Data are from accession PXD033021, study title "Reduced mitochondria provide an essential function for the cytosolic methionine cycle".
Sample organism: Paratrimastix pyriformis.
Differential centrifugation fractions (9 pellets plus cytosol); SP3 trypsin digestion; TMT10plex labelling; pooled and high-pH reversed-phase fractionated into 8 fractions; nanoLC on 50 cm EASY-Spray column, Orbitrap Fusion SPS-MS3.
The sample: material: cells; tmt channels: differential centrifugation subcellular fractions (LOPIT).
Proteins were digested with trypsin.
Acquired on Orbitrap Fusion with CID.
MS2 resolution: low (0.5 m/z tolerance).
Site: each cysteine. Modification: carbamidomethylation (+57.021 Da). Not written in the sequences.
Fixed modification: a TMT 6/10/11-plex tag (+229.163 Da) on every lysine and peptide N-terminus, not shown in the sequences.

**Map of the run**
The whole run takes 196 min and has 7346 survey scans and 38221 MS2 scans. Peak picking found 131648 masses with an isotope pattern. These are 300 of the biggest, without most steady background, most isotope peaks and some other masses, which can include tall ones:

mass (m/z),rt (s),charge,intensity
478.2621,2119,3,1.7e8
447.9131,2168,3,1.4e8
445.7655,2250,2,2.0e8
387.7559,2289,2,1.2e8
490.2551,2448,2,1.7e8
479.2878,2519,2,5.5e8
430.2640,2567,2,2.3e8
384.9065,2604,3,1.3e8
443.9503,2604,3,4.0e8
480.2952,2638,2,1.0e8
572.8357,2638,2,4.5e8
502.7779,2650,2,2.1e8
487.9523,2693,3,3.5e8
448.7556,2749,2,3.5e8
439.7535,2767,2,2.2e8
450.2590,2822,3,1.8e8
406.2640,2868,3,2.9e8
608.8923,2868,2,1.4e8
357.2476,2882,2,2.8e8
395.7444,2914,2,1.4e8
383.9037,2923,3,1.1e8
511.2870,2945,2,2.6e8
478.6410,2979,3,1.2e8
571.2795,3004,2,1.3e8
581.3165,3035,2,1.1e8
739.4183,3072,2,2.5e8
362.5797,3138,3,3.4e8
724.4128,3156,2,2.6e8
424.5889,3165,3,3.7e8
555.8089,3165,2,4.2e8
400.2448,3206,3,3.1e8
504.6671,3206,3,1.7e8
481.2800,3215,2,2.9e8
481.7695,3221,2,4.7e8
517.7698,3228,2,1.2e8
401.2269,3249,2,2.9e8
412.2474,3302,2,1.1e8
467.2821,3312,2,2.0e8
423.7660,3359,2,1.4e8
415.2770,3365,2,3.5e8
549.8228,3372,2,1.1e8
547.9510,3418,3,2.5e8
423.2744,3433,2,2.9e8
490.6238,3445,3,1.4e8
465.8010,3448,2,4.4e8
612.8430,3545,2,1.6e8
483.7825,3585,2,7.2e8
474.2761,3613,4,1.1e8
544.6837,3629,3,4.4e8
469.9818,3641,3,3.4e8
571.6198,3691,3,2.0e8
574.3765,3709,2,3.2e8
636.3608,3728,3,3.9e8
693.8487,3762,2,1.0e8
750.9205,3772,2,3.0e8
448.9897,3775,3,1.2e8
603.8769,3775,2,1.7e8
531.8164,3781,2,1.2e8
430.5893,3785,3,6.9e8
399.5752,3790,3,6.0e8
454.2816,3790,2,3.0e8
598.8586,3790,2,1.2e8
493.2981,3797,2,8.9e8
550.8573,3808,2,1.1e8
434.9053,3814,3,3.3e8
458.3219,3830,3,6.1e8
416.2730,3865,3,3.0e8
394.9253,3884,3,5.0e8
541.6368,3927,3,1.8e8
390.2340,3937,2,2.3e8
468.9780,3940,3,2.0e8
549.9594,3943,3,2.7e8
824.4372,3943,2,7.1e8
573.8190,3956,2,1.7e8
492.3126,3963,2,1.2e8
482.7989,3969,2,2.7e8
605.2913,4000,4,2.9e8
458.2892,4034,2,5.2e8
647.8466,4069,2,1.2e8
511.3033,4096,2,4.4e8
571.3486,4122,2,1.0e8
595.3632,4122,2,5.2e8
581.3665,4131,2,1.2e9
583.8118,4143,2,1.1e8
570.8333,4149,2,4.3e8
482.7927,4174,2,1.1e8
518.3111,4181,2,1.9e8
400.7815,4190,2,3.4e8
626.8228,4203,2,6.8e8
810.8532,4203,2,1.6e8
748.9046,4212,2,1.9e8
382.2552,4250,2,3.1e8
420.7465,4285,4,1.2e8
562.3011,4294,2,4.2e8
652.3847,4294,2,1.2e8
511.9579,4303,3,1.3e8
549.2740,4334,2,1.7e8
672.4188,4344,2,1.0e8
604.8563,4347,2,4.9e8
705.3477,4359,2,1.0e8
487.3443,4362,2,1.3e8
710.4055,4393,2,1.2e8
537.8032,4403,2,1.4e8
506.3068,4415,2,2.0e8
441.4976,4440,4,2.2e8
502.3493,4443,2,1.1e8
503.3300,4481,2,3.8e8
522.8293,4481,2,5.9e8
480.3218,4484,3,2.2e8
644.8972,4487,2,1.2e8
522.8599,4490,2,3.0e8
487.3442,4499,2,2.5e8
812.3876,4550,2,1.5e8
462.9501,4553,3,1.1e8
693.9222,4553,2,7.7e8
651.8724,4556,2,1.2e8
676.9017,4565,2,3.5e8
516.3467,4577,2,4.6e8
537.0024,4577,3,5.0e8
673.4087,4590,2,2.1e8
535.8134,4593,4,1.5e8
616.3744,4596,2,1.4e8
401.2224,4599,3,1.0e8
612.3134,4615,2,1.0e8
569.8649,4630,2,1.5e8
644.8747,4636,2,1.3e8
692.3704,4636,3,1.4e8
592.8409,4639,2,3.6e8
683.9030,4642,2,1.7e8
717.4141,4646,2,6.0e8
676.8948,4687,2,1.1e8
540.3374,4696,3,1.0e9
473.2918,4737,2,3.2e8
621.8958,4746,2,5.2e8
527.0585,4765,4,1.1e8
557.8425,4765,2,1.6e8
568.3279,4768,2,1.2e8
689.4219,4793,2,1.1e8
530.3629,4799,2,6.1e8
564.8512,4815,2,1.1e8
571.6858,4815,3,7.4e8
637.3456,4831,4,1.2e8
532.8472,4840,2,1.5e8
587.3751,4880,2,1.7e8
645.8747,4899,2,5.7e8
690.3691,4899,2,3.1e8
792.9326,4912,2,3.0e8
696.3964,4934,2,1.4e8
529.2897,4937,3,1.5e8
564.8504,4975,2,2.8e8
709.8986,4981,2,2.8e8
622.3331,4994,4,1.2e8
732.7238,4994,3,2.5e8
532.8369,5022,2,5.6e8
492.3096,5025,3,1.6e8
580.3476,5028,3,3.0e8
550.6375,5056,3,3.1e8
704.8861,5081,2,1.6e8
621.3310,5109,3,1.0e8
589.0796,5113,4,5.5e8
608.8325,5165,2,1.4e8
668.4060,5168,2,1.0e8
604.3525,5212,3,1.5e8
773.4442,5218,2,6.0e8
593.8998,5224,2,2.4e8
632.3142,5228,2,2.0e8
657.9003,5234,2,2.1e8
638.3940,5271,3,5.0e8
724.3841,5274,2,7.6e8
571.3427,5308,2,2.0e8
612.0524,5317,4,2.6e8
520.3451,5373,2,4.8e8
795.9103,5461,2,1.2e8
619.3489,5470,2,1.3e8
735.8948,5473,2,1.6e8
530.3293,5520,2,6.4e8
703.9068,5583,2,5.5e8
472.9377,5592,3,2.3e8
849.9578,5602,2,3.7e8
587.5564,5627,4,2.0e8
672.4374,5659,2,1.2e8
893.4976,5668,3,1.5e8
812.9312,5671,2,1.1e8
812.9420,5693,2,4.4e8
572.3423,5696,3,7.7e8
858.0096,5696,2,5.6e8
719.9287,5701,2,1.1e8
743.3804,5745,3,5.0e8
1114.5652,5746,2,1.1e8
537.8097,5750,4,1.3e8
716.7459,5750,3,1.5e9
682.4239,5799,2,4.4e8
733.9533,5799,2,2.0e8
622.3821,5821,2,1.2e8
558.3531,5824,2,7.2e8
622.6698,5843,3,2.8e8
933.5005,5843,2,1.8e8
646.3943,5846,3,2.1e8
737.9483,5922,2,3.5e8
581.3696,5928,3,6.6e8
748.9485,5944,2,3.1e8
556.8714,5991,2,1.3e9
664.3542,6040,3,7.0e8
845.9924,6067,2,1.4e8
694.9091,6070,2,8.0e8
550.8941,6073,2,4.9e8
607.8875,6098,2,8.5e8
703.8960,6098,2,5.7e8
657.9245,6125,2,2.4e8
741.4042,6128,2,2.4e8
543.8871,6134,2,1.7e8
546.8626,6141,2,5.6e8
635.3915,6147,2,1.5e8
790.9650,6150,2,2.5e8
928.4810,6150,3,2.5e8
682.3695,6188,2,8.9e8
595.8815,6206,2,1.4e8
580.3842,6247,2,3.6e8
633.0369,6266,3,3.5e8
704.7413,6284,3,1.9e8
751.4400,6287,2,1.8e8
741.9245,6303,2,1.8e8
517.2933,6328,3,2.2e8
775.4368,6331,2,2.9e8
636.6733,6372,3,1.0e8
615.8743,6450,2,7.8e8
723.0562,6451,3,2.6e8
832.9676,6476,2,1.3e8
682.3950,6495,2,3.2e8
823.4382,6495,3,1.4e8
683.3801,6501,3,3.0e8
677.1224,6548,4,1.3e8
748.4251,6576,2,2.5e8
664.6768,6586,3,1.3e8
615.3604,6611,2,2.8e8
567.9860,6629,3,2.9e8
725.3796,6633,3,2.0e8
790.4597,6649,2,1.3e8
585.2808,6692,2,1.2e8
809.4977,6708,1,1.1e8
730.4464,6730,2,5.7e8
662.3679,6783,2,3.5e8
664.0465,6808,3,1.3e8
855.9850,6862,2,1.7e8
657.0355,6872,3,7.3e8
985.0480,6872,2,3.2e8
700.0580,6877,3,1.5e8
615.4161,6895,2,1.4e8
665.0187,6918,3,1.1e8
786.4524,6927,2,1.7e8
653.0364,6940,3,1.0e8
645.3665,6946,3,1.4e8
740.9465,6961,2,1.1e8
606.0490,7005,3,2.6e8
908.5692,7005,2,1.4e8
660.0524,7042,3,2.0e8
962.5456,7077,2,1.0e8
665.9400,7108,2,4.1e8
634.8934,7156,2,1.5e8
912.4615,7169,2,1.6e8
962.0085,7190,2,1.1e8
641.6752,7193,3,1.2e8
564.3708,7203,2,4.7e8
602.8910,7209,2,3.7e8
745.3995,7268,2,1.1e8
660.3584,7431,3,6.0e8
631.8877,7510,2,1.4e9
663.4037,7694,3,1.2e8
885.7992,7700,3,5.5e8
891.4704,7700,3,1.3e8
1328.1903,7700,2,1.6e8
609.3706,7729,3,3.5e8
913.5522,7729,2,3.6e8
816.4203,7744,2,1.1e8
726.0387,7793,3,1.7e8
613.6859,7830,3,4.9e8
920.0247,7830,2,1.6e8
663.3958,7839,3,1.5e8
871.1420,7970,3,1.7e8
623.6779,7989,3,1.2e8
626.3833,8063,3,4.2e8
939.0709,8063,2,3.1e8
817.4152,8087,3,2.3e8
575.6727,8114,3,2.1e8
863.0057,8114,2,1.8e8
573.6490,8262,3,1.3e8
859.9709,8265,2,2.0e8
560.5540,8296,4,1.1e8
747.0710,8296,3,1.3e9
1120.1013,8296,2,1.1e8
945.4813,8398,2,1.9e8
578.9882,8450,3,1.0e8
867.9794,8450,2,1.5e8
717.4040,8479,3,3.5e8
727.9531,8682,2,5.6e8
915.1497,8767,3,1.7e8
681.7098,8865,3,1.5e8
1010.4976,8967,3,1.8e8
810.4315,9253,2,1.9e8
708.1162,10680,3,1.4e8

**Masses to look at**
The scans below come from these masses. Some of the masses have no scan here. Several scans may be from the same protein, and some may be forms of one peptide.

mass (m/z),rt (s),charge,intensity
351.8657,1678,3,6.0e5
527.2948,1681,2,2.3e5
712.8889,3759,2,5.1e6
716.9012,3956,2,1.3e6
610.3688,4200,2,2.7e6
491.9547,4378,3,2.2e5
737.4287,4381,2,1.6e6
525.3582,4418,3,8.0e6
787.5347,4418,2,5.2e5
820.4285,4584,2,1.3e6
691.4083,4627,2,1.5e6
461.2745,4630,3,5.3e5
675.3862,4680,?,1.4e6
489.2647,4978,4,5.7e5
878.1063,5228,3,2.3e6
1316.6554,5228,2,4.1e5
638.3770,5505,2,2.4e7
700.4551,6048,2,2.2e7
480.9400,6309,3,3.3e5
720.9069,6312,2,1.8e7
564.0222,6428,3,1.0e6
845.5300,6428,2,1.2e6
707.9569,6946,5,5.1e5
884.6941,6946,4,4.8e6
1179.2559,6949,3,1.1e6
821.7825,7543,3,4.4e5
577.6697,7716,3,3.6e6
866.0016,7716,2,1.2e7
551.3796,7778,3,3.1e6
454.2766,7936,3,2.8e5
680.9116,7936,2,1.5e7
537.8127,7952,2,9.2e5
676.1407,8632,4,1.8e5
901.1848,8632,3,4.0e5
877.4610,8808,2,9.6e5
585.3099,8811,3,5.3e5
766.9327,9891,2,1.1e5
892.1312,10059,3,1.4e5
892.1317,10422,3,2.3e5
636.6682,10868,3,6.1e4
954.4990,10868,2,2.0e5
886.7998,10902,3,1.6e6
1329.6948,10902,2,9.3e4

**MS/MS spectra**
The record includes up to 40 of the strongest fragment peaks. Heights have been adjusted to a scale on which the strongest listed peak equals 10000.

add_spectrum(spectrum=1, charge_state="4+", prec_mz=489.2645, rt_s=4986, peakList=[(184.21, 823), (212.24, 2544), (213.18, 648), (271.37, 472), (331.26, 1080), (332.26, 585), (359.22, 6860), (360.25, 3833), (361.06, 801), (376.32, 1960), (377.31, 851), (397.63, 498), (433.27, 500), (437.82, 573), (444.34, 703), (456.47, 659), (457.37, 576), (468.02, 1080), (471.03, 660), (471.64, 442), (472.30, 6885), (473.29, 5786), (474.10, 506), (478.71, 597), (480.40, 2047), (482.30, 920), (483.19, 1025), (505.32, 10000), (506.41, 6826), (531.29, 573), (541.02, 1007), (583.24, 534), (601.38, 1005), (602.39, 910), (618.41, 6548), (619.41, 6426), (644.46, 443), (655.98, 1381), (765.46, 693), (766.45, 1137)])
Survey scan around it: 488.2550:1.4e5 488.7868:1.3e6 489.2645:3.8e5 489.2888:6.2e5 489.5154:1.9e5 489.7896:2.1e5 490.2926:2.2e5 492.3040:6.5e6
Peptide: VDSITEHLCEPLRR (weak, 50%)
From: Adaptor protein complex 1/2 (AP-1/2) (PAPYR_2423, A0ABQ8UQC8), if the peptide is right
Peak identities:
m/z 472.30: y7 2+
m/z 655.98: y10 2+
m/z 331.26: y2
m/z 541.02: y8 2+
m/z 531.29: b3
m/z 271.37: y4 2+
m/z 644.46: b4

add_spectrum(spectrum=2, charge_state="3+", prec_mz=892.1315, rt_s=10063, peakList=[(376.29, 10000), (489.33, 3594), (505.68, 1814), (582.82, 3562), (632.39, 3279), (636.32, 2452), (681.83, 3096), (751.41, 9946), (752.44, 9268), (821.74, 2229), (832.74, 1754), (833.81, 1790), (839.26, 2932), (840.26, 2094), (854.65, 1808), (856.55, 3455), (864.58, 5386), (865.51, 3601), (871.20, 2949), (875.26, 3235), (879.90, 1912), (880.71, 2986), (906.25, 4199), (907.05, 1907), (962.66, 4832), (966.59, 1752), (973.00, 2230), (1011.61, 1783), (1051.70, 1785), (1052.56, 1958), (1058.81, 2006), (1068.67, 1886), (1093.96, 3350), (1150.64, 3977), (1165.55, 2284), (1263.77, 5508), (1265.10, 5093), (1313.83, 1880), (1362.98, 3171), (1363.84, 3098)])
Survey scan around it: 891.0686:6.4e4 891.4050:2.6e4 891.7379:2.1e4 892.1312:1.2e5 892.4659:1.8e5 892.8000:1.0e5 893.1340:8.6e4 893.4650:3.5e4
Peptide: MYDISPDLVVDEGFIDM[+15.9949]LK (very strong, 99%)
From: Adaptor protein complex 1/2 (AP-1/2) (PAPYR_2423, A0ABQ8UQC8)
Peak identities:
m/z 376.29: y1
m/z 751.41: y4
m/z 1263.77: b9
m/z 864.58: y5
m/z 906.25: b14 2+
m/z 865.51: y5 iso1
m/z 489.33: y2
m/z 1093.96: b17 2+
m/z 632.39: b9 2+
m/z 681.83: b10 2+
m/z 839.26: b5
m/z 636.32: y3
m/z 1068.67: y7
m/z 1051.70: b7 or y7-NH3
m/z 1011.61: y6
m/z 832.74: b13 2+

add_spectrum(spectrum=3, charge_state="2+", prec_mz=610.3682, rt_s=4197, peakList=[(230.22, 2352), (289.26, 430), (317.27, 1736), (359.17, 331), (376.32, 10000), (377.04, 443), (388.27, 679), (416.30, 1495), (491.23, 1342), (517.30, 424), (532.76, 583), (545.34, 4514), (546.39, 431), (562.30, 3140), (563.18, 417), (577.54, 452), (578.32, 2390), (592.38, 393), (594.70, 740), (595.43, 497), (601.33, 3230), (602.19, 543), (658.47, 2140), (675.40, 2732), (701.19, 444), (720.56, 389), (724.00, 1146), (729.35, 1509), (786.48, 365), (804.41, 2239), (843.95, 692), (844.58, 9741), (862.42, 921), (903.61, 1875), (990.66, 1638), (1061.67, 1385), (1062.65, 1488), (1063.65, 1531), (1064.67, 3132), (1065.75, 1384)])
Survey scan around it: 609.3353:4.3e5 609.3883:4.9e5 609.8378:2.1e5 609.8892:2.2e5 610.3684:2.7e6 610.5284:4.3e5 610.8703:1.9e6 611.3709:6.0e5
Peptide: SVEIADK (very strong, 99%)
From: Vacuolar protein sorting-associated protein 35 (PAPYR_12477, A0ABQ8U1U7)
Peak identities:
m/z 376.32: y1
m/z 844.58: b6
m/z 545.34: b3
m/z 601.33: parent-H2O 2+
m/z 562.30: y3
m/z 675.40: y4
m/z 804.41: y5
m/z 658.47: b4
m/z 903.61: y6
m/z 317.27: b1
m/z 729.35: b5
m/z 416.30: b2
m/z 491.23: y2
m/z 388.27: a2
m/z 546.39: b3 iso1
m/z 289.26: a1
m/z 517.30: a3
m/z 563.18: y3 iso1
m/z 786.48: y5-H2O

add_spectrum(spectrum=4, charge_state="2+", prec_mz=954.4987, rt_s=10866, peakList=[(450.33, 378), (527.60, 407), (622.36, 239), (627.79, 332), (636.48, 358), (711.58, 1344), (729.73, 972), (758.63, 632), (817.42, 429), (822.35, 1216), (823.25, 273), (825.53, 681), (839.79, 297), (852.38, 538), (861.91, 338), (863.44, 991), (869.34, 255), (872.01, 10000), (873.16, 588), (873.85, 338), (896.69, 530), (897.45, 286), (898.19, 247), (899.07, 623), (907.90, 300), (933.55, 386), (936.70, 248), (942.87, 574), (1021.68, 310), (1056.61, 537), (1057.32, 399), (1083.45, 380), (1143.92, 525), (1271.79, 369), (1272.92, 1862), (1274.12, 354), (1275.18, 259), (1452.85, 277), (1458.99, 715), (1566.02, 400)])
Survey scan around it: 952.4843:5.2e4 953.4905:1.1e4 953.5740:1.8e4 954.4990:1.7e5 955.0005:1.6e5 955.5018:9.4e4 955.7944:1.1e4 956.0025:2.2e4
Peptide: LLAALNACSEWGQVF (very strong, 99%)
From: Adaptor protein complex 1/2 (AP-1/2) (PAPYR_2423, A0ABQ8UQC8)
Peak identities:
m/z 1272.92: b10
m/z 711.58: b5
m/z 1458.99: b11
m/z 825.53: b6
m/z 852.38: y7
m/z 1056.61: b8
m/z 896.69: b7
m/z 1143.92: b9
m/z 527.60: b3
m/z 1566.02: y14
m/z 1083.45: y9
m/z 450.33: y4
m/z 636.48: y5
m/z 1452.85: y13

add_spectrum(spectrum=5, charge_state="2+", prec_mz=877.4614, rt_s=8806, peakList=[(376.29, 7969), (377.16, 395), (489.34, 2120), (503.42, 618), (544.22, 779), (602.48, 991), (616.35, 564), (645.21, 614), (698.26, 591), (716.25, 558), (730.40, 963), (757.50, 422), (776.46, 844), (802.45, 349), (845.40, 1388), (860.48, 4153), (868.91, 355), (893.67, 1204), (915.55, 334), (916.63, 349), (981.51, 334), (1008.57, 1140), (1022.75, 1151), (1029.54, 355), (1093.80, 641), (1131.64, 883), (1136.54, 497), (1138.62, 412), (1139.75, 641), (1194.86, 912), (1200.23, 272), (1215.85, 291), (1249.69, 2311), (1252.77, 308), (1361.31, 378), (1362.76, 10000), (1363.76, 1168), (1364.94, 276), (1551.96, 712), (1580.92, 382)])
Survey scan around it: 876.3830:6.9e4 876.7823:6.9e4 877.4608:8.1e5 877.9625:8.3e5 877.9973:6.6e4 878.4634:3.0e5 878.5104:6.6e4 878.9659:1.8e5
Peptide: AAMIWILGEYSDR (strong, 90%)
From: Adaptor protein complex 1/2 (AP-1/2) (PAPYR_2423, A0ABQ8UQC8)
Peak identities:
m/z 503.42: b3
m/z 616.35: b4
m/z 1138.62: y9
m/z 802.45: b5
m/z 915.55: b6

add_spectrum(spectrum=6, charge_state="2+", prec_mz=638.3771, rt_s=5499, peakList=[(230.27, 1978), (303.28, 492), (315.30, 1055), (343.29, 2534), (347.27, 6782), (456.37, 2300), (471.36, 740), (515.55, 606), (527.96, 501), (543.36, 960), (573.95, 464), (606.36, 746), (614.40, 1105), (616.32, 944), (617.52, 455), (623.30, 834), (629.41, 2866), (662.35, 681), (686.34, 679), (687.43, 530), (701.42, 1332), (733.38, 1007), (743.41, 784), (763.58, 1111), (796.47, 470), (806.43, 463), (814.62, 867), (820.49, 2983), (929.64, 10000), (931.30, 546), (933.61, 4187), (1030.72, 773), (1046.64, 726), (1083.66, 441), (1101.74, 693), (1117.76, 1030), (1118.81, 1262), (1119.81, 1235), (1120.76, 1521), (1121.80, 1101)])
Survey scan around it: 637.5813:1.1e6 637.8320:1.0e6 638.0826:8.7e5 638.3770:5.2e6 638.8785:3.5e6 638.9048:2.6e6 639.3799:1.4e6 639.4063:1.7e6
Peptide: LLSASLDTAR (very strong, 99%)
From: Adaptor protein complex 1/2 (AP-1/2) (PAPYR_2423, A0ABQ8UQC8)
Peak identities:
m/z 929.64: b7
m/z 347.27: y3
m/z 933.61: y9
m/z 820.49: y8
m/z 629.41: parent-H2O 2+
m/z 343.29: b1
m/z 456.37: b2
m/z 701.42: b5
m/z 614.40: b4
m/z 315.30: a1
m/z 733.38: y7
m/z 543.36: b3
m/z 814.62: b6
m/z 1030.72: b8
m/z 1101.74: b9
m/z 662.35: y6
m/z 515.55: a3
m/z 796.47: b6-H2O
m/z 1083.66: b9-H2O

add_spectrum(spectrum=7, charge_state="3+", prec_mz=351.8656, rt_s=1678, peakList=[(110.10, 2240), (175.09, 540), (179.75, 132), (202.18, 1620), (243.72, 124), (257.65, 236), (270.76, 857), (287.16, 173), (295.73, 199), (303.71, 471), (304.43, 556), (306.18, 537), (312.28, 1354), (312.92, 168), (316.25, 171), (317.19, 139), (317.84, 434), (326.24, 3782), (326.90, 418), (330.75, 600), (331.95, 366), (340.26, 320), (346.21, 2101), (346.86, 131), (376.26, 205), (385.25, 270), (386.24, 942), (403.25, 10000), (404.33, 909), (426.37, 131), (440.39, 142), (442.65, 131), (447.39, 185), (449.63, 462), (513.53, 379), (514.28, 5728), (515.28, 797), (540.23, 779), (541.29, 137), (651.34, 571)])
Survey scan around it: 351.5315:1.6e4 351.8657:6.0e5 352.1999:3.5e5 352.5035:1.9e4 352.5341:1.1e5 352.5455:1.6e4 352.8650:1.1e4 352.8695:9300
Peptide: GVQHPMR (very strong, 99%)
From: Vacuolar protein sorting-associated protein 35 (PAPYR_12477, A0ABQ8U1U7)
Peak identities:
m/z 403.25: y3
m/z 514.28: b3
m/z 326.24: b4 2+
m/z 110.10: immonium H
m/z 346.21: parent-H2O 3+
m/z 202.18: y3 2+
m/z 386.24: b2
m/z 404.33: y3 iso1
m/z 270.76: y4 2+
m/z 515.28: b3 iso1
m/z 540.23: y4
m/z 651.34: b4
m/z 175.09: y1
m/z 306.18: y2
m/z 385.25: y3-H2O
m/z 541.29: y4 iso1

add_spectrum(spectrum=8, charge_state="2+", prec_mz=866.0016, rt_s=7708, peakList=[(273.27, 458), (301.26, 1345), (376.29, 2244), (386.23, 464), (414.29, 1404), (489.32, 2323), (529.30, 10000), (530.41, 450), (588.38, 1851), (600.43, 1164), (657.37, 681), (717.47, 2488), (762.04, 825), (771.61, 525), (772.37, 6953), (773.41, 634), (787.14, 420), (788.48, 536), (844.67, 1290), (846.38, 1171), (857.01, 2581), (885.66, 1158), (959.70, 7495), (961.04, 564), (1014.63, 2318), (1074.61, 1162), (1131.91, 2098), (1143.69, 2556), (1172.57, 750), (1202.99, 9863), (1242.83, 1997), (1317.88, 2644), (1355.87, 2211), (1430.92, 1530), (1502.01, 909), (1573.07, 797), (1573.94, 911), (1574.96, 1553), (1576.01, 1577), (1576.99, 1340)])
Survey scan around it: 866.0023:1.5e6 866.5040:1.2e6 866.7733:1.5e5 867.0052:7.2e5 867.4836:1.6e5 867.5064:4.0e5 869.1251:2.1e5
Peptide: AIDAGDLEEVLK (very strong, 99%)
From: Vacuolar protein sorting-associated protein 35 (PAPYR_12477, A0ABQ8U1U7)
Peak identities:
m/z 529.30: b3
m/z 1202.99: y9
m/z 959.70: y6
m/z 772.37: b6
m/z 1317.88: y10
m/z 857.01: parent-H2O 2+
m/z 1143.69: b9
m/z 717.47: y4
m/z 489.32: y2
m/z 1014.63: b8
m/z 376.29: y1
m/z 1355.87: b11
m/z 1131.91: y8
m/z 1242.83: b10
m/z 588.38: y3
m/z 1430.92: y11
m/z 414.29: b2
m/z 301.26: b1
m/z 846.38: y5
m/z 600.43: b4
m/z 1074.61: y7
m/z 885.66: b7
m/z 657.37: b5
m/z 773.41: b6 iso1
m/z 386.23: a2
m/z 273.27: a1
m/z 530.41: b3 iso1

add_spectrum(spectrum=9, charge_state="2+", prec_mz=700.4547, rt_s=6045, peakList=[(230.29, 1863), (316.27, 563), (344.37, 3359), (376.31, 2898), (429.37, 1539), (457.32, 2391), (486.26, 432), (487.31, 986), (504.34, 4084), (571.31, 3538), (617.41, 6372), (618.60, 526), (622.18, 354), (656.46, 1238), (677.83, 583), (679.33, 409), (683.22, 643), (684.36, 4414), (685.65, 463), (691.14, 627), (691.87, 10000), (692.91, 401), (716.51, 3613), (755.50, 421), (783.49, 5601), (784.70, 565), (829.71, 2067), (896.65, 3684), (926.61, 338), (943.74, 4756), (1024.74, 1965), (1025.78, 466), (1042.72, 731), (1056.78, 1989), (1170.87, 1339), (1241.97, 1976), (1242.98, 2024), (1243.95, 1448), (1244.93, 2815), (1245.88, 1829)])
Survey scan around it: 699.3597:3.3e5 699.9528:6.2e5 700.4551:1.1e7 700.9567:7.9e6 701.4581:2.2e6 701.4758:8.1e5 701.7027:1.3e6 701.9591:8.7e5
Peptide: NINLVIQK (very strong, 99%)
From: Adaptor protein complex 1/2 (AP-1/2) (PAPYR_2423, A0ABQ8UQC8)
Peak identities:
m/z 691.87: parent-H2O 2+
m/z 617.41: y3
m/z 783.49: b5
m/z 943.74: y6
m/z 684.36: b4
m/z 504.34: y2
m/z 896.65: b6
m/z 716.51: y4
m/z 571.31: b3
m/z 344.37: b1
m/z 376.31: y1
m/z 457.32: b2
m/z 829.71: y5
m/z 1056.78: y7
m/z 1024.74: b7
m/z 429.37: a2
m/z 656.46: a4
m/z 487.31: y2-NH3
m/z 316.27: a1
m/z 618.60: y3 iso1
m/z 1025.78: b7 iso1
m/z 486.26: y2-H2O
m/z 755.50: a5
m/z 926.61: y6-NH3

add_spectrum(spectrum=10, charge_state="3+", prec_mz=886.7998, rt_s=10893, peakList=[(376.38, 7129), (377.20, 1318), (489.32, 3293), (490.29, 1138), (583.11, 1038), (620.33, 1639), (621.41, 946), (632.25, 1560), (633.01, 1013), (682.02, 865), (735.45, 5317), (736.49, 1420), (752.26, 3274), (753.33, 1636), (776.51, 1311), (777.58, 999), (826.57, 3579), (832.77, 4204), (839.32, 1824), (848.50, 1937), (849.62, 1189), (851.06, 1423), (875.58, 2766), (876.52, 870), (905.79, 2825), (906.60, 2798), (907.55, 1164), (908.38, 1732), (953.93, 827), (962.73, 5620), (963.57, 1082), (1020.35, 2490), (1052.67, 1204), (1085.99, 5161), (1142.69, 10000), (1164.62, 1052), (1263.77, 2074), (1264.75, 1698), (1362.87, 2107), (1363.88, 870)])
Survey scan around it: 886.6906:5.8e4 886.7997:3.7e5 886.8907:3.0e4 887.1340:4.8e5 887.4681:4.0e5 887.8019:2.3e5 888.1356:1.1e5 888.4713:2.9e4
Relative to scan 2, this peptide measures about 16.00 Da lighter. The peaks in common include that scan's b5, b9, b9 2+, b10 2+, b13 2+, b14 2+, y1 and y2. Moved by the same mass, divided by the ion's charge: that scan's b17 2+ to 1085.99, y3 to 620.33, y4 to 735.45, y5 to 848.50, y7 to 1052.67.
Peptide: MYDISPDLVVDEGFIDMLK (very strong, 99%)
From: Adaptor protein complex 1/2 (AP-1/2) (PAPYR_2423, A0ABQ8UQC8)
Peak identities:
m/z 376.38: y1
m/z 962.73: b15 2+
m/z 735.45: y4
m/z 1085.99: b17 2+
m/z 832.77: b13 2+
m/z 489.32: y2
m/z 752.26: b4
m/z 905.79: b14 2+
m/z 1020.35: b16 2+
m/z 1362.87: b10
m/z 1263.77: b9
m/z 848.50: y5
m/z 839.32: b5
m/z 908.38: a6
m/z 1264.75: b9 iso1
m/z 620.33: y3
m/z 753.33: b4 iso1
m/z 632.25: b9 2+
m/z 736.49: y4 iso1
m/z 377.20: y1 iso1
m/z 1052.67: y7
m/z 849.62: y5 iso1
m/z 490.29: y2 iso1
m/z 1164.62: b8 or y8-NH3
m/z 1363.88: b10 iso1
m/z 682.02: b10 2+
m/z 953.93: y15 2+ or b15-H2O 2+

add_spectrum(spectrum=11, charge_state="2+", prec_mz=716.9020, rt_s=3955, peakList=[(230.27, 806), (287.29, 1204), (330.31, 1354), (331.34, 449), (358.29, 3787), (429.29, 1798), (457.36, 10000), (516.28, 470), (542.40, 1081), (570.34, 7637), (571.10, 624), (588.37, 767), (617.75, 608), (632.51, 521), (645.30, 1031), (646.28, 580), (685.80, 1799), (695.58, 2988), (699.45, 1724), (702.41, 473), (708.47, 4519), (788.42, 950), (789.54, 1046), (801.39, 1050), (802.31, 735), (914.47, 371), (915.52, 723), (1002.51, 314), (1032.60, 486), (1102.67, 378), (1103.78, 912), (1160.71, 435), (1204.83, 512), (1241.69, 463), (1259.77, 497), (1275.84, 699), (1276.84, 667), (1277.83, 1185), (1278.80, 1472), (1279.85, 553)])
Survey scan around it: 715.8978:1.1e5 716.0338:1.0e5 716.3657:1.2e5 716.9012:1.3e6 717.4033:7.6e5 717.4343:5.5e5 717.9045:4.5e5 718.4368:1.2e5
Peptide: TANEGVLSGTVR (very strong, 99%)
From: Aminotransferase (PAPYR_5728, A0ABQ8UH07)
Peak identities:
m/z 358.29: y3-NH3
m/z 801.39: b6
m/z 645.30: b4
m/z 788.42: y8
m/z 632.51: y6
m/z 702.41: b5
m/z 516.28: b3
m/z 1241.69: b11-NH3
m/z 1102.67: y11
m/z 914.47: b7

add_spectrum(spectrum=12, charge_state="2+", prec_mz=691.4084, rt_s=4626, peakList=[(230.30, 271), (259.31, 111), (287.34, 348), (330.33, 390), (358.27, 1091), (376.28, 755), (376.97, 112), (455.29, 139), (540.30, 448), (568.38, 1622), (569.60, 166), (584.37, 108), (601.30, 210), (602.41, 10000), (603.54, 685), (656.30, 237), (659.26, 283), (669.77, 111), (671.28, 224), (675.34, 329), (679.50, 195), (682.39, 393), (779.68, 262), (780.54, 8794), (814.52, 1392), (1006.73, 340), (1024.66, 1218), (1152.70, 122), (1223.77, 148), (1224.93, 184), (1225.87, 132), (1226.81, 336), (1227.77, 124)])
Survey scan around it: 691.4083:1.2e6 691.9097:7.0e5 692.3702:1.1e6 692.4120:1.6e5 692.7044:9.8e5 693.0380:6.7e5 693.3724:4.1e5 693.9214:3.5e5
Peptide: GAPIPDPEK (very strong, 99%)
From: Vacuolar protein sorting-associated protein 35 (PAPYR_12477, A0ABQ8U1U7)
Peak identities:
m/z 602.41: y3
m/z 780.54: b6
m/z 568.38: b4
m/z 814.52: y5
m/z 1024.66: y7
m/z 358.27: b2
m/z 376.28: y1
m/z 603.54: y3 iso1
m/z 682.39: parent-H2O 2+
m/z 330.33: a2
m/z 287.34: b1
m/z 259.31: a1

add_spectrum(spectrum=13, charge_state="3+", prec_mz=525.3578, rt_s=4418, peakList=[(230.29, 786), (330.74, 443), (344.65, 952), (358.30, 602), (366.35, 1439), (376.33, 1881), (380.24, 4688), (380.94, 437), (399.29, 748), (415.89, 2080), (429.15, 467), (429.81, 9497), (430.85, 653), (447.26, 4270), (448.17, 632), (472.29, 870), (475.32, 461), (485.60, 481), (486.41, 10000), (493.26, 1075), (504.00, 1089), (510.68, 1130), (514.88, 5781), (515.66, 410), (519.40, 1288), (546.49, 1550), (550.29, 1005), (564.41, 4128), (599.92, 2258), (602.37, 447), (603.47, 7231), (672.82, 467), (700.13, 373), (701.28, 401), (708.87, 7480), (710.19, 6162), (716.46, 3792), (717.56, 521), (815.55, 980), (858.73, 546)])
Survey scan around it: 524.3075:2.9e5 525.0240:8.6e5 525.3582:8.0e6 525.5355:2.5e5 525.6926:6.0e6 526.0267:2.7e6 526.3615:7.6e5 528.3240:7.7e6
Peptide: KTAVLGVAK (very strong, 99%)
From: Adaptor protein complex 1/2 (AP-1/2) (PAPYR_2423, A0ABQ8UQC8)
Peak identities:
m/z 486.41: b5 2+
m/z 429.81: b4 2+
m/z 603.47: y4
m/z 514.88: b6 2+
m/z 380.24: b3 2+
m/z 447.26: y2
m/z 564.41: b7 2+
m/z 716.46: y5
m/z 599.92: b8 2+
m/z 376.33: y1
m/z 546.49: y3
m/z 519.40: parent-H2O 3+
m/z 815.55: y6
m/z 344.65: b2 2+
m/z 448.17: y2 iso1
m/z 358.30: y1-H2O
m/z 858.73: b4
m/z 717.56: y5 iso1

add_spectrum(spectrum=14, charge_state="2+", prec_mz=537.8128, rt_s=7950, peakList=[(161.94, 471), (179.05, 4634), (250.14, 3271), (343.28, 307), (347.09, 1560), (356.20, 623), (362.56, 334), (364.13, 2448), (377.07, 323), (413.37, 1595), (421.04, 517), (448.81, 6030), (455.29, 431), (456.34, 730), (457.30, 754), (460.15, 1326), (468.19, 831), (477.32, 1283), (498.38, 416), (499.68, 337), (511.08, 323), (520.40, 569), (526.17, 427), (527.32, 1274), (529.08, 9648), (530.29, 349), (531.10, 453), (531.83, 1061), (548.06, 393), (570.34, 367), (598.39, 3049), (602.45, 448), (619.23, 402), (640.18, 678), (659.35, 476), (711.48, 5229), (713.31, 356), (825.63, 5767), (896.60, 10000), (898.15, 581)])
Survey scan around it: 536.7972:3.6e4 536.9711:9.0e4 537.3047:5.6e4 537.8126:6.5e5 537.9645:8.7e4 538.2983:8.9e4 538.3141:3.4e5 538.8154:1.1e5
Compared with scan 4, the neutral mass is about 833.37 Da lighter. The peaks in common include that scan's b3, b5, b6 and b7. Shifted by that mass: scan 4's y9 to 250.14 (y2 here), y13 to 619.23 (y6 here).
Peptide: LLAALNAC (very strong, 99%)
From: Adaptor protein complex 1/2 (AP-1/2) (PAPYR_2423, A0ABQ8UQC8)
Peak identities:
m/z 896.60: b7
m/z 529.08: parent-H2O 2+
m/z 825.63: b6
m/z 711.48: b5
m/z 179.05: y1
m/z 250.14: y2
m/z 598.39: b4
m/z 364.13: y3
m/z 347.09: y3-NH3
m/z 460.15: y4-NH3
m/z 477.32: y4
m/z 527.32: b3
m/z 456.34: b2
m/z 619.23: y6
m/z 343.28: b1

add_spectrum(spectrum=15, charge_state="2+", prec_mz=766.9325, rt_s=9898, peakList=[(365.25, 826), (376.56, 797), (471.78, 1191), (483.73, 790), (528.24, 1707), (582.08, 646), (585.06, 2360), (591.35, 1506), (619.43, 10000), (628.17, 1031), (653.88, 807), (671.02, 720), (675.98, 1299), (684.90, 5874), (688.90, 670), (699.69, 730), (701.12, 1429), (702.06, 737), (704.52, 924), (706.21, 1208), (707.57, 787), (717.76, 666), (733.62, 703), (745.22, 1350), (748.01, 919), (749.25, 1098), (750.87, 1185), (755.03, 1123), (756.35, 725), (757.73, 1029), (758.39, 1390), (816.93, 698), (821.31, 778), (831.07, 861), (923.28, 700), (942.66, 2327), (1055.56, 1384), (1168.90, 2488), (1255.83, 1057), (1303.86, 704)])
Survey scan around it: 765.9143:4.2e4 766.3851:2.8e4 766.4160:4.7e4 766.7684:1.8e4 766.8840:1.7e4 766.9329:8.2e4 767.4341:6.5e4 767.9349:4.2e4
Peptide: LAADSAAILLSMQ (very strong, 99%)
From: Adaptor protein complex 1/2 (AP-1/2) (PAPYR_2423, A0ABQ8UQC8)
Peak identities:
m/z 1168.90: b10
m/z 942.66: b8
m/z 591.35: y5
m/z 1055.56: b9
m/z 1255.83: b11
m/z 704.52: y6
m/z 365.25: y3

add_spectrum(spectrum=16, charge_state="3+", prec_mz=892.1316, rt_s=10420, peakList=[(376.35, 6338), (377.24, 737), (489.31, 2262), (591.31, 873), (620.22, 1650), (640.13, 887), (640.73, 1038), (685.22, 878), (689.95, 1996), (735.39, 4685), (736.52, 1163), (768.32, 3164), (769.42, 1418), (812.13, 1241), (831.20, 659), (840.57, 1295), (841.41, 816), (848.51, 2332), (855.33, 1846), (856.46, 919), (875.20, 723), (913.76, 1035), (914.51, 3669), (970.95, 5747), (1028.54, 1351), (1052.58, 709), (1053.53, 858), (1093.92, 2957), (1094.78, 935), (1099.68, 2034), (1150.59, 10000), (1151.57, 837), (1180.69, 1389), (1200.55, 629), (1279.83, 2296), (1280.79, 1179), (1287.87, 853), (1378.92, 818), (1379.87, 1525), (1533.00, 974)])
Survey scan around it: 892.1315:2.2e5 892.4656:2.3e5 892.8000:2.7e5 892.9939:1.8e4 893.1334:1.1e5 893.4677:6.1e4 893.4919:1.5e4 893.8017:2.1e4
The same precursor as scan 2, but 6 min later. A modification may sit on another residue here, which would move the fragments between the two sites. The peaks in common include that scan's b17 2+, y1 and y2.
Peptide: M[+15.9949]YDISPDLVVDEGFIDMLK (very strong, 99%)
From: Adaptor protein complex 1/2 (AP-1/2) (PAPYR_2423, A0ABQ8UQC8)
Peak identities:
m/z 376.35: y1
m/z 970.95: b15 2+
m/z 735.39: y4
m/z 768.32: b4
m/z 1093.92: b17 2+
m/z 848.51: y5
m/z 489.31: y2
m/z 855.33: b5
m/z 620.22: y3
m/z 769.42: b4 iso1
m/z 1180.69: b8
m/z 840.57: b13 2+
m/z 812.13: b12 2+
m/z 736.52: y4 iso1
m/z 913.76: b14 2+
m/z 856.46: b5 iso1
m/z 1052.58: y7

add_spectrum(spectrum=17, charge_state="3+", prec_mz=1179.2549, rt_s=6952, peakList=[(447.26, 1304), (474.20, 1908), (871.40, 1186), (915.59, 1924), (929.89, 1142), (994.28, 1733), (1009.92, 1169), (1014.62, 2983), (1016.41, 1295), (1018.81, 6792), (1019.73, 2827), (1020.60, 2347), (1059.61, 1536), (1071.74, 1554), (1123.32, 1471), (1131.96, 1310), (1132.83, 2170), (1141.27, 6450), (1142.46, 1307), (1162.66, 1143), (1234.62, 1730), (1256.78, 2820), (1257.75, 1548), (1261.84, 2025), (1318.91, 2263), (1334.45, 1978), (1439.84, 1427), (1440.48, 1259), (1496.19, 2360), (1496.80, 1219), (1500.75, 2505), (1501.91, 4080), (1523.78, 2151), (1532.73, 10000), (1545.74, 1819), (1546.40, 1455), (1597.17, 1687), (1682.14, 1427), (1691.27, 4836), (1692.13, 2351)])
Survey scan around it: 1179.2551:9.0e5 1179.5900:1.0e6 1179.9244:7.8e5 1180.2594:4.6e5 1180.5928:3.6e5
Peptide: DEPGLEAEADEDKEEFEENQNLVAK (strong, 90%)
From: Vacuolar protein sorting-associated protein 35 (PAPYR_12477, A0ABQ8U1U7)
Peak identities:
m/z 1532.73: y11-NH3
m/z 1018.81: y13 2+
m/z 1256.78: b10 or y9-NH3
m/z 1500.75: b12
m/z 1496.19: b22 2+
m/z 474.20: b2
m/z 994.28: b14 2+
m/z 447.26: y2
m/z 929.89: b13 2+

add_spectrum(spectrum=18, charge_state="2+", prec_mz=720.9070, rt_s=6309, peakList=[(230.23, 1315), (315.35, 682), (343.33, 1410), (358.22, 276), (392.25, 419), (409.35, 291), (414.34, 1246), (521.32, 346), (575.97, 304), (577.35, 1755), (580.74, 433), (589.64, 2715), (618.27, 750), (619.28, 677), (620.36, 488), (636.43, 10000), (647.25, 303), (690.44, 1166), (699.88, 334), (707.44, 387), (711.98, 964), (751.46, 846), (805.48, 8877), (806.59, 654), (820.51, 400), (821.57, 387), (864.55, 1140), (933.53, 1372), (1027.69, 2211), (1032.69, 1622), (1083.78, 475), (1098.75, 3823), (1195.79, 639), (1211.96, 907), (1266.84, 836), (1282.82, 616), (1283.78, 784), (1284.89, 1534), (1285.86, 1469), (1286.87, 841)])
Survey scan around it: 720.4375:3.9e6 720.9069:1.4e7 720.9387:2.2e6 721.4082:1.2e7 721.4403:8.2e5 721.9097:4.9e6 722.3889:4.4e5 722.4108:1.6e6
Peptide: LAYIDQVYAR (very strong, 99%)
From: Vacuolar protein sorting-associated protein 35 (PAPYR_12477, A0ABQ8U1U7)
Peak identities:
m/z 636.43: y5
m/z 805.48: b5
m/z 1098.75: y9
m/z 1027.69: y8
m/z 577.35: b3
m/z 1032.69: b7
m/z 343.33: b1
m/z 933.53: b6
m/z 414.34: b2
m/z 690.44: b4
m/z 864.55: y7
m/z 711.98: parent-H2O 2+
m/z 751.46: y6
m/z 1266.84: b9
m/z 315.35: a1
m/z 806.59: b5 iso1
m/z 1195.79: b8
m/z 392.25: y3-NH3
m/z 409.35: y3

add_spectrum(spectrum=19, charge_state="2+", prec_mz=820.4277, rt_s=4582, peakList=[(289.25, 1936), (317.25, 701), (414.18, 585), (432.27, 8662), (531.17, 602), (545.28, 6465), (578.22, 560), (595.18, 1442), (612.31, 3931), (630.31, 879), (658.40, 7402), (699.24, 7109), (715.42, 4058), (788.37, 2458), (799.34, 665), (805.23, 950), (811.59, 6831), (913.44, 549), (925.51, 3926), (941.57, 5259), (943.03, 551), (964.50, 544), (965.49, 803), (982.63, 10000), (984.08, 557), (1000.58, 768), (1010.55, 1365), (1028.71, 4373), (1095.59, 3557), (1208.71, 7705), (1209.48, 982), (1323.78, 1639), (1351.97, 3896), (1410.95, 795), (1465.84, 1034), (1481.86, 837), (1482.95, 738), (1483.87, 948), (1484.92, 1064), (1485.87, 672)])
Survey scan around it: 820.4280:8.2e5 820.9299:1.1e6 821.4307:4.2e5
Peptide: SDLIGPESPPENR (very strong, 99%)
From: Aminotransferase (PAPYR_5728, A0ABQ8UH07)
Peak identities:
m/z 982.63: y9
m/z 432.27: b2
m/z 1208.71: y11
m/z 658.40: b4
m/z 699.24: y6
m/z 811.59: parent-H2O 2+
m/z 545.28: b3
m/z 941.57: b7
m/z 1028.71: b8
m/z 715.42: b5
m/z 612.31: y5
m/z 925.51: y8
m/z 1351.97: b11
m/z 1095.59: y10
m/z 289.25: y2 or a1
m/z 1323.78: y12
m/z 1010.55: b8-H2O
m/z 1465.84: b12
m/z 630.31: a4
m/z 965.49: y9-NH3
m/z 1000.58: a8
m/z 317.25: b1
m/z 414.18: b2-H2O
m/z 913.44: a7
m/z 964.50: y9-H2O

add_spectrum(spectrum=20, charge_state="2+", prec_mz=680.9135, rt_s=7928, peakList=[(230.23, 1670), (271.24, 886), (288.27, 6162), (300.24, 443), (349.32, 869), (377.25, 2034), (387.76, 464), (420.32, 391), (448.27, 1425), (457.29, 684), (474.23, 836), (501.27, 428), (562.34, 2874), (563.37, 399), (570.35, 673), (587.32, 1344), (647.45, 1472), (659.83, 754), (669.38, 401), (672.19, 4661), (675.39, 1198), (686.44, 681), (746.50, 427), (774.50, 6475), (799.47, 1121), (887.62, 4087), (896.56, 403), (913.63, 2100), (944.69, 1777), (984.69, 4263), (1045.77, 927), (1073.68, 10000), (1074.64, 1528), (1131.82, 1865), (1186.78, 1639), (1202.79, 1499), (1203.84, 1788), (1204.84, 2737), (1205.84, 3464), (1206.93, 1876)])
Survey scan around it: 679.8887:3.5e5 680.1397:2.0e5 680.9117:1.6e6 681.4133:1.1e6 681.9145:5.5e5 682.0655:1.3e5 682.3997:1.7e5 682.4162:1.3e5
Peptide: FANLVLGELR (very strong, 99%)
From: Vacuolar protein sorting-associated protein 35 (PAPYR_12477, A0ABQ8U1U7)
Peak identities:
m/z 1073.68: b8
m/z 774.50: b5
m/z 288.27: y2
m/z 672.19: parent-H2O 2+
m/z 984.69: y9
m/z 887.62: b6
m/z 562.34: b3
m/z 913.63: y8
m/z 377.25: b1
m/z 944.69: b7
m/z 1186.78: b9
m/z 1074.64: b8 iso1
m/z 647.45: a4
m/z 448.27: b2
m/z 587.32: y5
m/z 675.39: b4
m/z 799.47: y7
m/z 271.24: y2-NH3
m/z 349.32: a1
m/z 474.23: y4
m/z 686.44: y6
m/z 570.35: y5-NH3
m/z 746.50: a5
m/z 896.56: y8-NH3
m/z 669.38: y6-NH3
m/z 563.37: b3 iso1
m/z 420.32: a2

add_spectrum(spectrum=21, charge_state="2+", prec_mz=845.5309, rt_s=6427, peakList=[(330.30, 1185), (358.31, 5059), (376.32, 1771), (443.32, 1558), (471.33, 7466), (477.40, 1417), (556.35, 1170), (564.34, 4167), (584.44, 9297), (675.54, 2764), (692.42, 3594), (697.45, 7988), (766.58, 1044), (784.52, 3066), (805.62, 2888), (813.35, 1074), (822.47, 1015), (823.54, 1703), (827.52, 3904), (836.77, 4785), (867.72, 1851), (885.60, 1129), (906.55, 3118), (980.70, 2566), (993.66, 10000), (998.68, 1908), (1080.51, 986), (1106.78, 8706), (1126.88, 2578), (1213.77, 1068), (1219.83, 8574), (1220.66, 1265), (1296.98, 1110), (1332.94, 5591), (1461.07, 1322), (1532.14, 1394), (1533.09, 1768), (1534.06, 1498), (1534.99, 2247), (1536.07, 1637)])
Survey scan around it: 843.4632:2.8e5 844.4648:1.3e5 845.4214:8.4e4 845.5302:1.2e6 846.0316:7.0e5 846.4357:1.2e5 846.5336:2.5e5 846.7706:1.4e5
Peptide: QIIISTLQSTK (very strong, 99%)
From: Vacuolar protein sorting-associated protein 35 (PAPYR_12477, A0ABQ8U1U7)
Peak identities:
m/z 993.66: y7
m/z 584.44: b3
m/z 1106.78: y8
m/z 1219.83: y9
m/z 697.45: b4
m/z 471.33: b2
m/z 1332.94: y10
m/z 358.31: b1
m/z 836.77: parent-H2O 2+
m/z 564.34: y3
m/z 692.42: y4
m/z 906.55: y6
m/z 784.52: b5
m/z 805.62: y5
m/z 1126.88: b8
m/z 980.70: b7-H2O
m/z 998.68: b7
m/z 867.72: b6-H2O
m/z 376.32: y1
m/z 443.32: a2
m/z 477.40: y2
m/z 1220.66: y9 iso1
m/z 330.30: a1
m/z 556.35: a3
m/z 885.60: b6
m/z 1213.77: b9
m/z 766.58: b5-H2O

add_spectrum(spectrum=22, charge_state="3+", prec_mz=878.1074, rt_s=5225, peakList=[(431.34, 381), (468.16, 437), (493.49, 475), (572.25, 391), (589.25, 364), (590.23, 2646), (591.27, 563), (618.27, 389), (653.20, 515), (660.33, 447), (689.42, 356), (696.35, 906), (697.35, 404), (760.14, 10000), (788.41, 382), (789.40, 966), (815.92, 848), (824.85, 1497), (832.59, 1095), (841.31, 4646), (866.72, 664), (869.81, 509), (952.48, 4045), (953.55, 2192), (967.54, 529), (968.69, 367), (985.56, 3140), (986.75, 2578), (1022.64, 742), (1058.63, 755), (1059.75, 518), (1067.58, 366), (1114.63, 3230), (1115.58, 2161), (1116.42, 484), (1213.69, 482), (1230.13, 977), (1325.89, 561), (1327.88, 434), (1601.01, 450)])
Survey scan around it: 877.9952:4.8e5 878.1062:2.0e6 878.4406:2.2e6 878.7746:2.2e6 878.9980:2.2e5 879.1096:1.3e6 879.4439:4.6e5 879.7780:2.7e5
Peptide: DASSPPPAPGAGANVEPVEEDQIR (strong, 90%)
From: Vacuolar protein sorting-associated protein 35 (PAPYR_12477, A0ABQ8U1U7)
Peak identities:
m/z 760.14: b15 2+
m/z 841.31: y16 2+
m/z 952.48: b8
m/z 1114.63: y9
m/z 985.56: y8
m/z 590.23: b4
m/z 953.55: b8 iso1
m/z 1115.58: y9 iso1
m/z 824.85: b16 2+
m/z 832.59: y16-NH3 2+
m/z 789.40: y6
m/z 591.27: b4 iso1
m/z 967.54: y8-H2O
m/z 1213.69: y10
m/z 493.49: y8 2+
m/z 660.33: y5
m/z 572.25: b4-H2O
m/z 968.69: y8-H2O iso1

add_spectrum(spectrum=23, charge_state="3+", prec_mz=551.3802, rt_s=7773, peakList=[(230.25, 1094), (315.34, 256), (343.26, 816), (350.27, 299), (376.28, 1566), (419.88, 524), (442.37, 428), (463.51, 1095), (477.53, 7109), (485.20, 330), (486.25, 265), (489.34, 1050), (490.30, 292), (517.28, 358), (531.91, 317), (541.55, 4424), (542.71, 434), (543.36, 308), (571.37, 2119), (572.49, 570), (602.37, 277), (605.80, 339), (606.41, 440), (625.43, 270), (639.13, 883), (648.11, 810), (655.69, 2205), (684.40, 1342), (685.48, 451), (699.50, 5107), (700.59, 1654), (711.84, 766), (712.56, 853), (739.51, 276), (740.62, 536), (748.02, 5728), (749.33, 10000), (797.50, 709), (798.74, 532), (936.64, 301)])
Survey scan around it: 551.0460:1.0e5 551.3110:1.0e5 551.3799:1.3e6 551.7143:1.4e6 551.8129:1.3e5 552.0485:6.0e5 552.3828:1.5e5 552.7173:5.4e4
Peptide: LVELIRPLIK (very strong, 99%)
From: Vacuolar protein sorting-associated protein 35 (PAPYR_12477, A0ABQ8U1U7)
Peak identities:
m/z 477.53: b6 2+
m/z 699.50: y4
m/z 541.55: y7 2+
m/z 655.69: y9 2+
m/z 571.37: b3
m/z 700.59: y4 iso1
m/z 376.28: y1
m/z 684.40: b4
m/z 489.34: y2
m/z 639.13: b9 2+
m/z 343.26: b1
m/z 797.50: b5
m/z 572.49: b3 iso1
m/z 685.48: b4 iso1
m/z 442.37: b2
m/z 543.36: a3
m/z 936.64: b6-NH3
m/z 350.27: y4 2+
m/z 490.30: y2 iso1
m/z 602.37: y3
m/z 315.34: a1

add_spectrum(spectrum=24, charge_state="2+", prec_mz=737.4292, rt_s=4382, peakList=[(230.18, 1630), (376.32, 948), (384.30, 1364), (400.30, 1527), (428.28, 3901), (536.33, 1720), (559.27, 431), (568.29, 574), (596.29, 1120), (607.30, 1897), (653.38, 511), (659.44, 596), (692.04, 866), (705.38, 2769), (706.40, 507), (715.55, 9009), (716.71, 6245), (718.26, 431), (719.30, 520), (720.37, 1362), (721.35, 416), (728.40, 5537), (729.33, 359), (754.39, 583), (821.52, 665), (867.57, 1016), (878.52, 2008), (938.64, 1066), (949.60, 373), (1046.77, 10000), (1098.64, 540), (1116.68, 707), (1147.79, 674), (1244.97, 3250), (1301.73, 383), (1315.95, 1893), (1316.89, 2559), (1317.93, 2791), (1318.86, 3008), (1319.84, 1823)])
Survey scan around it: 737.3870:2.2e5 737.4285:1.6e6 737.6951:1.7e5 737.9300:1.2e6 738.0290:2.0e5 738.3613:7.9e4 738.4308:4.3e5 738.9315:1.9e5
Peptide: PTPAGTLACK (very strong, 99%)
From: Adaptor protein complex 1/2 (AP-1/2) (PAPYR_2423, A0ABQ8UQC8)
Peak identities:
m/z 1046.77: y8
m/z 728.40: parent-H2O 2+
m/z 428.28: b2
m/z 878.52: y6
m/z 607.30: y3
m/z 536.33: y2
m/z 400.30: a2
m/z 720.37: y4
m/z 596.29: b4
m/z 938.64: b8
m/z 867.57: b7
m/z 376.32: y1
m/z 1147.79: y9
m/z 821.52: y5
m/z 754.39: b6
m/z 568.29: a4
m/z 1098.64: b9
m/z 653.38: b5
m/z 721.35: y4 iso1
m/z 949.60: y7

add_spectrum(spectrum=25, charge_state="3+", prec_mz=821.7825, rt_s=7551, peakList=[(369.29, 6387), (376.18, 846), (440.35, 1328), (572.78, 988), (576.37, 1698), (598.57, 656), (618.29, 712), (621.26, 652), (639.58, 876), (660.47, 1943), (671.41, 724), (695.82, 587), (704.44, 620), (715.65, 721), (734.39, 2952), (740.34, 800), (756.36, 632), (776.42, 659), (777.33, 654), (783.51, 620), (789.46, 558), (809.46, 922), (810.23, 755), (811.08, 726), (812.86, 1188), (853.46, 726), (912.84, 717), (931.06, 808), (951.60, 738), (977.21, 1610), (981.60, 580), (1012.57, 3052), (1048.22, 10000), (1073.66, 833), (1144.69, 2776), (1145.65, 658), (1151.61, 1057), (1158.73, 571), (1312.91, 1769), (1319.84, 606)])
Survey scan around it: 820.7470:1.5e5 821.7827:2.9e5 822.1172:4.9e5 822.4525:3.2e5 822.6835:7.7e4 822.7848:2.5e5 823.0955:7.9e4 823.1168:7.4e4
Peptide: M[+15.9949]IMLPLEAPAPAATATGAAAPPR (weak, 60%); or MIM[+15.9949]LPLEAPAPAATATGAAAPPR (weak, 40%)
From: Vacuolar protein sorting-associated protein 35 (PAPYR_12477, A0ABQ8U1U7)
Peak identities for the first candidate:
m/z 1048.22: b20 2+
m/z 369.29: y3
m/z 1012.57: b19 2+
m/z 734.39: b4
m/z 1144.69: b8
m/z 660.47: y15 2+
m/z 1312.91: b10
m/z 576.37: y13 2+
m/z 977.21: b18 2+
m/z 440.35: y4
m/z 1151.61: y13
m/z 572.78: b8 2+
m/z 639.58: y7
m/z 1073.66: b7
m/z 740.34: y8
m/z 853.46: b15-H2O 2+
m/z 776.42: b13 2+
m/z 1145.65: b8 iso1
m/z 1319.84: y15
m/z 695.82: y16 2+

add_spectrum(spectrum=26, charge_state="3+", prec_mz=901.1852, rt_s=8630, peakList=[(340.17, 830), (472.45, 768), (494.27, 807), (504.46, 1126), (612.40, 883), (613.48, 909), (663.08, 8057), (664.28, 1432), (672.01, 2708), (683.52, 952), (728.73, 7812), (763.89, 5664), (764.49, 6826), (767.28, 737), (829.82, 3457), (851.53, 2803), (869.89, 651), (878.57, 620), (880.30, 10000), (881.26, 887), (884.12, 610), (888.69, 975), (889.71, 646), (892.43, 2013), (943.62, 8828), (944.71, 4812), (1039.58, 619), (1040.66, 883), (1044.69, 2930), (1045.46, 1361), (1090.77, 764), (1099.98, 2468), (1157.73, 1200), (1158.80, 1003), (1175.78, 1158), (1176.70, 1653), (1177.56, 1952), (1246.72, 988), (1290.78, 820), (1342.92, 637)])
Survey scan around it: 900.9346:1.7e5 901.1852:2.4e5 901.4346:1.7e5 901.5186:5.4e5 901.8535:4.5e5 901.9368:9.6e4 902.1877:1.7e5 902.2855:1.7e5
Peptide: VLAVAPAQYTVLAMTPDQVQK (strong, 90%)
From: DRBM domain-containing protein (PAPYR_4979, A0ABQ8UIX2)
Peak identities:
m/z 880.30: b15 2+
m/z 943.62: y6
m/z 663.08: b11-H2O 2+
m/z 728.73: b12 2+
m/z 763.89: b13 2+
m/z 944.71: y6 iso1
m/z 829.82: b14 2+
m/z 1044.69: y7
m/z 851.53: b7
m/z 672.01: b11 2+
m/z 1099.98: b19 2+
m/z 1157.73: y8-H2O
m/z 1175.78: y8
m/z 504.46: y2
m/z 1158.80: y8-H2O iso1
m/z 1246.72: y9
m/z 683.52: b5
m/z 613.48: b10-H2O 2+
m/z 612.40: b4
m/z 472.45: y6 2+
m/z 1090.77: b19-H2O 2+
m/z 1342.92: b11

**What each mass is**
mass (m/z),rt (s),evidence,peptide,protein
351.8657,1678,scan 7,GVQHPMR,Vacuolar protein sorting-associated protein 35 (A0ABQ8U1U7)
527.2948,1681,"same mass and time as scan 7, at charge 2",GVQHPMR,Vacuolar protein sorting-associated protein 35 (A0ABQ8U1U7)
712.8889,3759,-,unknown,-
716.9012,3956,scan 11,TANEGVLSGTVR,Aminotransferase (A0ABQ8UH07)
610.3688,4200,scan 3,SVEIADK,Vacuolar protein sorting-associated protein 35 (A0ABQ8U1U7)
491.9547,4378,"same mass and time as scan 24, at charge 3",PTPAGTLACK,Adaptor protein complex 1/2 (AP-1/2) (A0ABQ8UQC8)
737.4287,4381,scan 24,PTPAGTLACK,Adaptor protein complex 1/2 (AP-1/2) (A0ABQ8UQC8)
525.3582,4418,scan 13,KTAVLGVAK,Adaptor protein complex 1/2 (AP-1/2) (A0ABQ8UQC8)
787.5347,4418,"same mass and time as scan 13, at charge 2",KTAVLGVAK,Adaptor protein complex 1/2 (AP-1/2) (A0ABQ8UQC8)
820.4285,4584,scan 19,SDLIGPESPPENR,Aminotransferase (A0ABQ8UH07)
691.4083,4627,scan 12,GAPIPDPEK,Vacuolar protein sorting-associated protein 35 (A0ABQ8U1U7)
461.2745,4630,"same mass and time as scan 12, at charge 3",GAPIPDPEK,Vacuolar protein sorting-associated protein 35 (A0ABQ8U1U7)
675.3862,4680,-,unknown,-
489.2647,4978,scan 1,VDSITEHLCEPLRR (uncertain),"Adaptor protein complex 1/2 (AP-1/2) (A0ABQ8UQC8), if the peptide is right"
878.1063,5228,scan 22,DASSPPPAPGAGANVEPVEEDQIR,Vacuolar protein sorting-associated protein 35 (A0ABQ8U1U7)
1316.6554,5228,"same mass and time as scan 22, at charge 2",DASSPPPAPGAGANVEPVEEDQIR,Vacuolar protein sorting-associated protein 35 (A0ABQ8U1U7)
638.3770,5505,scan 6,LLSASLDTAR,Adaptor protein complex 1/2 (AP-1/2) (A0ABQ8UQC8)
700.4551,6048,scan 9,NINLVIQK,Adaptor protein complex 1/2 (AP-1/2) (A0ABQ8UQC8)
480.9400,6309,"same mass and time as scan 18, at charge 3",LAYIDQVYAR,Vacuolar protein sorting-associated protein 35 (A0ABQ8U1U7)
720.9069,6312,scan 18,LAYIDQVYAR,Vacuolar protein sorting-associated protein 35 (A0ABQ8U1U7)
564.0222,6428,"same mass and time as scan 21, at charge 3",QIIISTLQSTK,Vacuolar protein sorting-associated protein 35 (A0ABQ8U1U7)
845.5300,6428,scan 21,QIIISTLQSTK,Vacuolar protein sorting-associated protein 35 (A0ABQ8U1U7)
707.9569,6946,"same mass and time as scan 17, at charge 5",DEPGLEAEADEDKEEFEENQNLVAK,Vacuolar protein sorting-associated protein 35 (A0ABQ8U1U7)
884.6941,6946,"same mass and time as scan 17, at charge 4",DEPGLEAEADEDKEEFEENQNLVAK,Vacuolar protein sorting-associated protein 35 (A0ABQ8U1U7)
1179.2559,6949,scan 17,DEPGLEAEADEDKEEFEENQNLVAK,Vacuolar protein sorting-associated protein 35 (A0ABQ8U1U7)
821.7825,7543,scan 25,M[+15.9949]IMLPLEAPAPAATATGAAAPPR (site uncertain),Vacuolar protein sorting-associated protein 35 (A0ABQ8U1U7)
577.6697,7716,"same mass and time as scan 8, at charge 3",AIDAGDLEEVLK,Vacuolar protein sorting-associated protein 35 (A0ABQ8U1U7)
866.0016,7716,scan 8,AIDAGDLEEVLK,Vacuolar protein sorting-associated protein 35 (A0ABQ8U1U7)
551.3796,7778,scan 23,LVELIRPLIK,Vacuolar protein sorting-associated protein 35 (A0ABQ8U1U7)
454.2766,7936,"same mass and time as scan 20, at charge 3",FANLVLGELR,Vacuolar protein sorting-associated protein 35 (A0ABQ8U1U7)
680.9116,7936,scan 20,FANLVLGELR,Vacuolar protein sorting-associated protein 35 (A0ABQ8U1U7)
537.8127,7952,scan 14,LLAALNAC,Adaptor protein complex 1/2 (AP-1/2) (A0ABQ8UQC8)
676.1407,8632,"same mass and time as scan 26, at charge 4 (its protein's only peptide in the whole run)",VLAVAPAQYTVLAMTPDQVQK,DRBM domain-containing protein (A0ABQ8UIX2) (rests on one peptide)
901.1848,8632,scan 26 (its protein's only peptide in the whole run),VLAVAPAQYTVLAMTPDQVQK,DRBM domain-containing protein (A0ABQ8UIX2) (rests on one peptide)
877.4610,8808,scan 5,AAMIWILGEYSDR,Adaptor protein complex 1/2 (AP-1/2) (A0ABQ8UQC8)
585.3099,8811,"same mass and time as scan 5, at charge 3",AAMIWILGEYSDR,Adaptor protein complex 1/2 (AP-1/2) (A0ABQ8UQC8)
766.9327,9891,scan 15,LAADSAAILLSMQ,Adaptor protein complex 1/2 (AP-1/2) (A0ABQ8UQC8)
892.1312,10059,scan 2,MYDISPDLVVDEGFIDM[+15.9949]LK,Adaptor protein complex 1/2 (AP-1/2) (A0ABQ8UQC8)
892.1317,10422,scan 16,M[+15.9949]YDISPDLVVDEGFIDMLK,Adaptor protein complex 1/2 (AP-1/2) (A0ABQ8UQC8)
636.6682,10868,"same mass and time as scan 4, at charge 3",LLAALNACSEWGQVF,Adaptor protein complex 1/2 (AP-1/2) (A0ABQ8UQC8)
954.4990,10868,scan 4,LLAALNACSEWGQVF,Adaptor protein complex 1/2 (AP-1/2) (A0ABQ8UQC8)
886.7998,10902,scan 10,MYDISPDLVVDEGFIDMLK,Adaptor protein complex 1/2 (AP-1/2) (A0ABQ8UQC8)
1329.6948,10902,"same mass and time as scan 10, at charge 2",MYDISPDLVVDEGFIDMLK,Adaptor protein complex 1/2 (AP-1/2) (A0ABQ8UQC8)

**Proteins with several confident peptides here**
- Scans 2, 4, 5, 6, 9, 10, 13, 14, 15, 16 and 24: 9 peptides of Adaptor protein complex 1/2 (AP-1/2) (PAPYR_2423, A0ABQ8UQC8). These scans cover residues 140-167, 208-222, 305-312, 447-459, 531-540, 901-910 and 923-935 of its 935 residues. Scan 1 may belong here too.
- Scans 3, 7, 8, 12, 17, 18, 20, 21, 22, 23 and 25: 11 peptides of Vacuolar protein sorting-associated protein 35 (PAPYR_12477, A0ABQ8U1U7). These scans cover residues 5-28, 47-68, 153-159, 378-387, 412-434, 473-481, 485-519, 660-670 and 738-744 of its 834 residues.
- Scans 11 and 19: 2 peptides of Aminotransferase (PAPYR_5728, A0ABQ8UH07). These scans cover residues 78-90 and 236-247 of its 407 residues.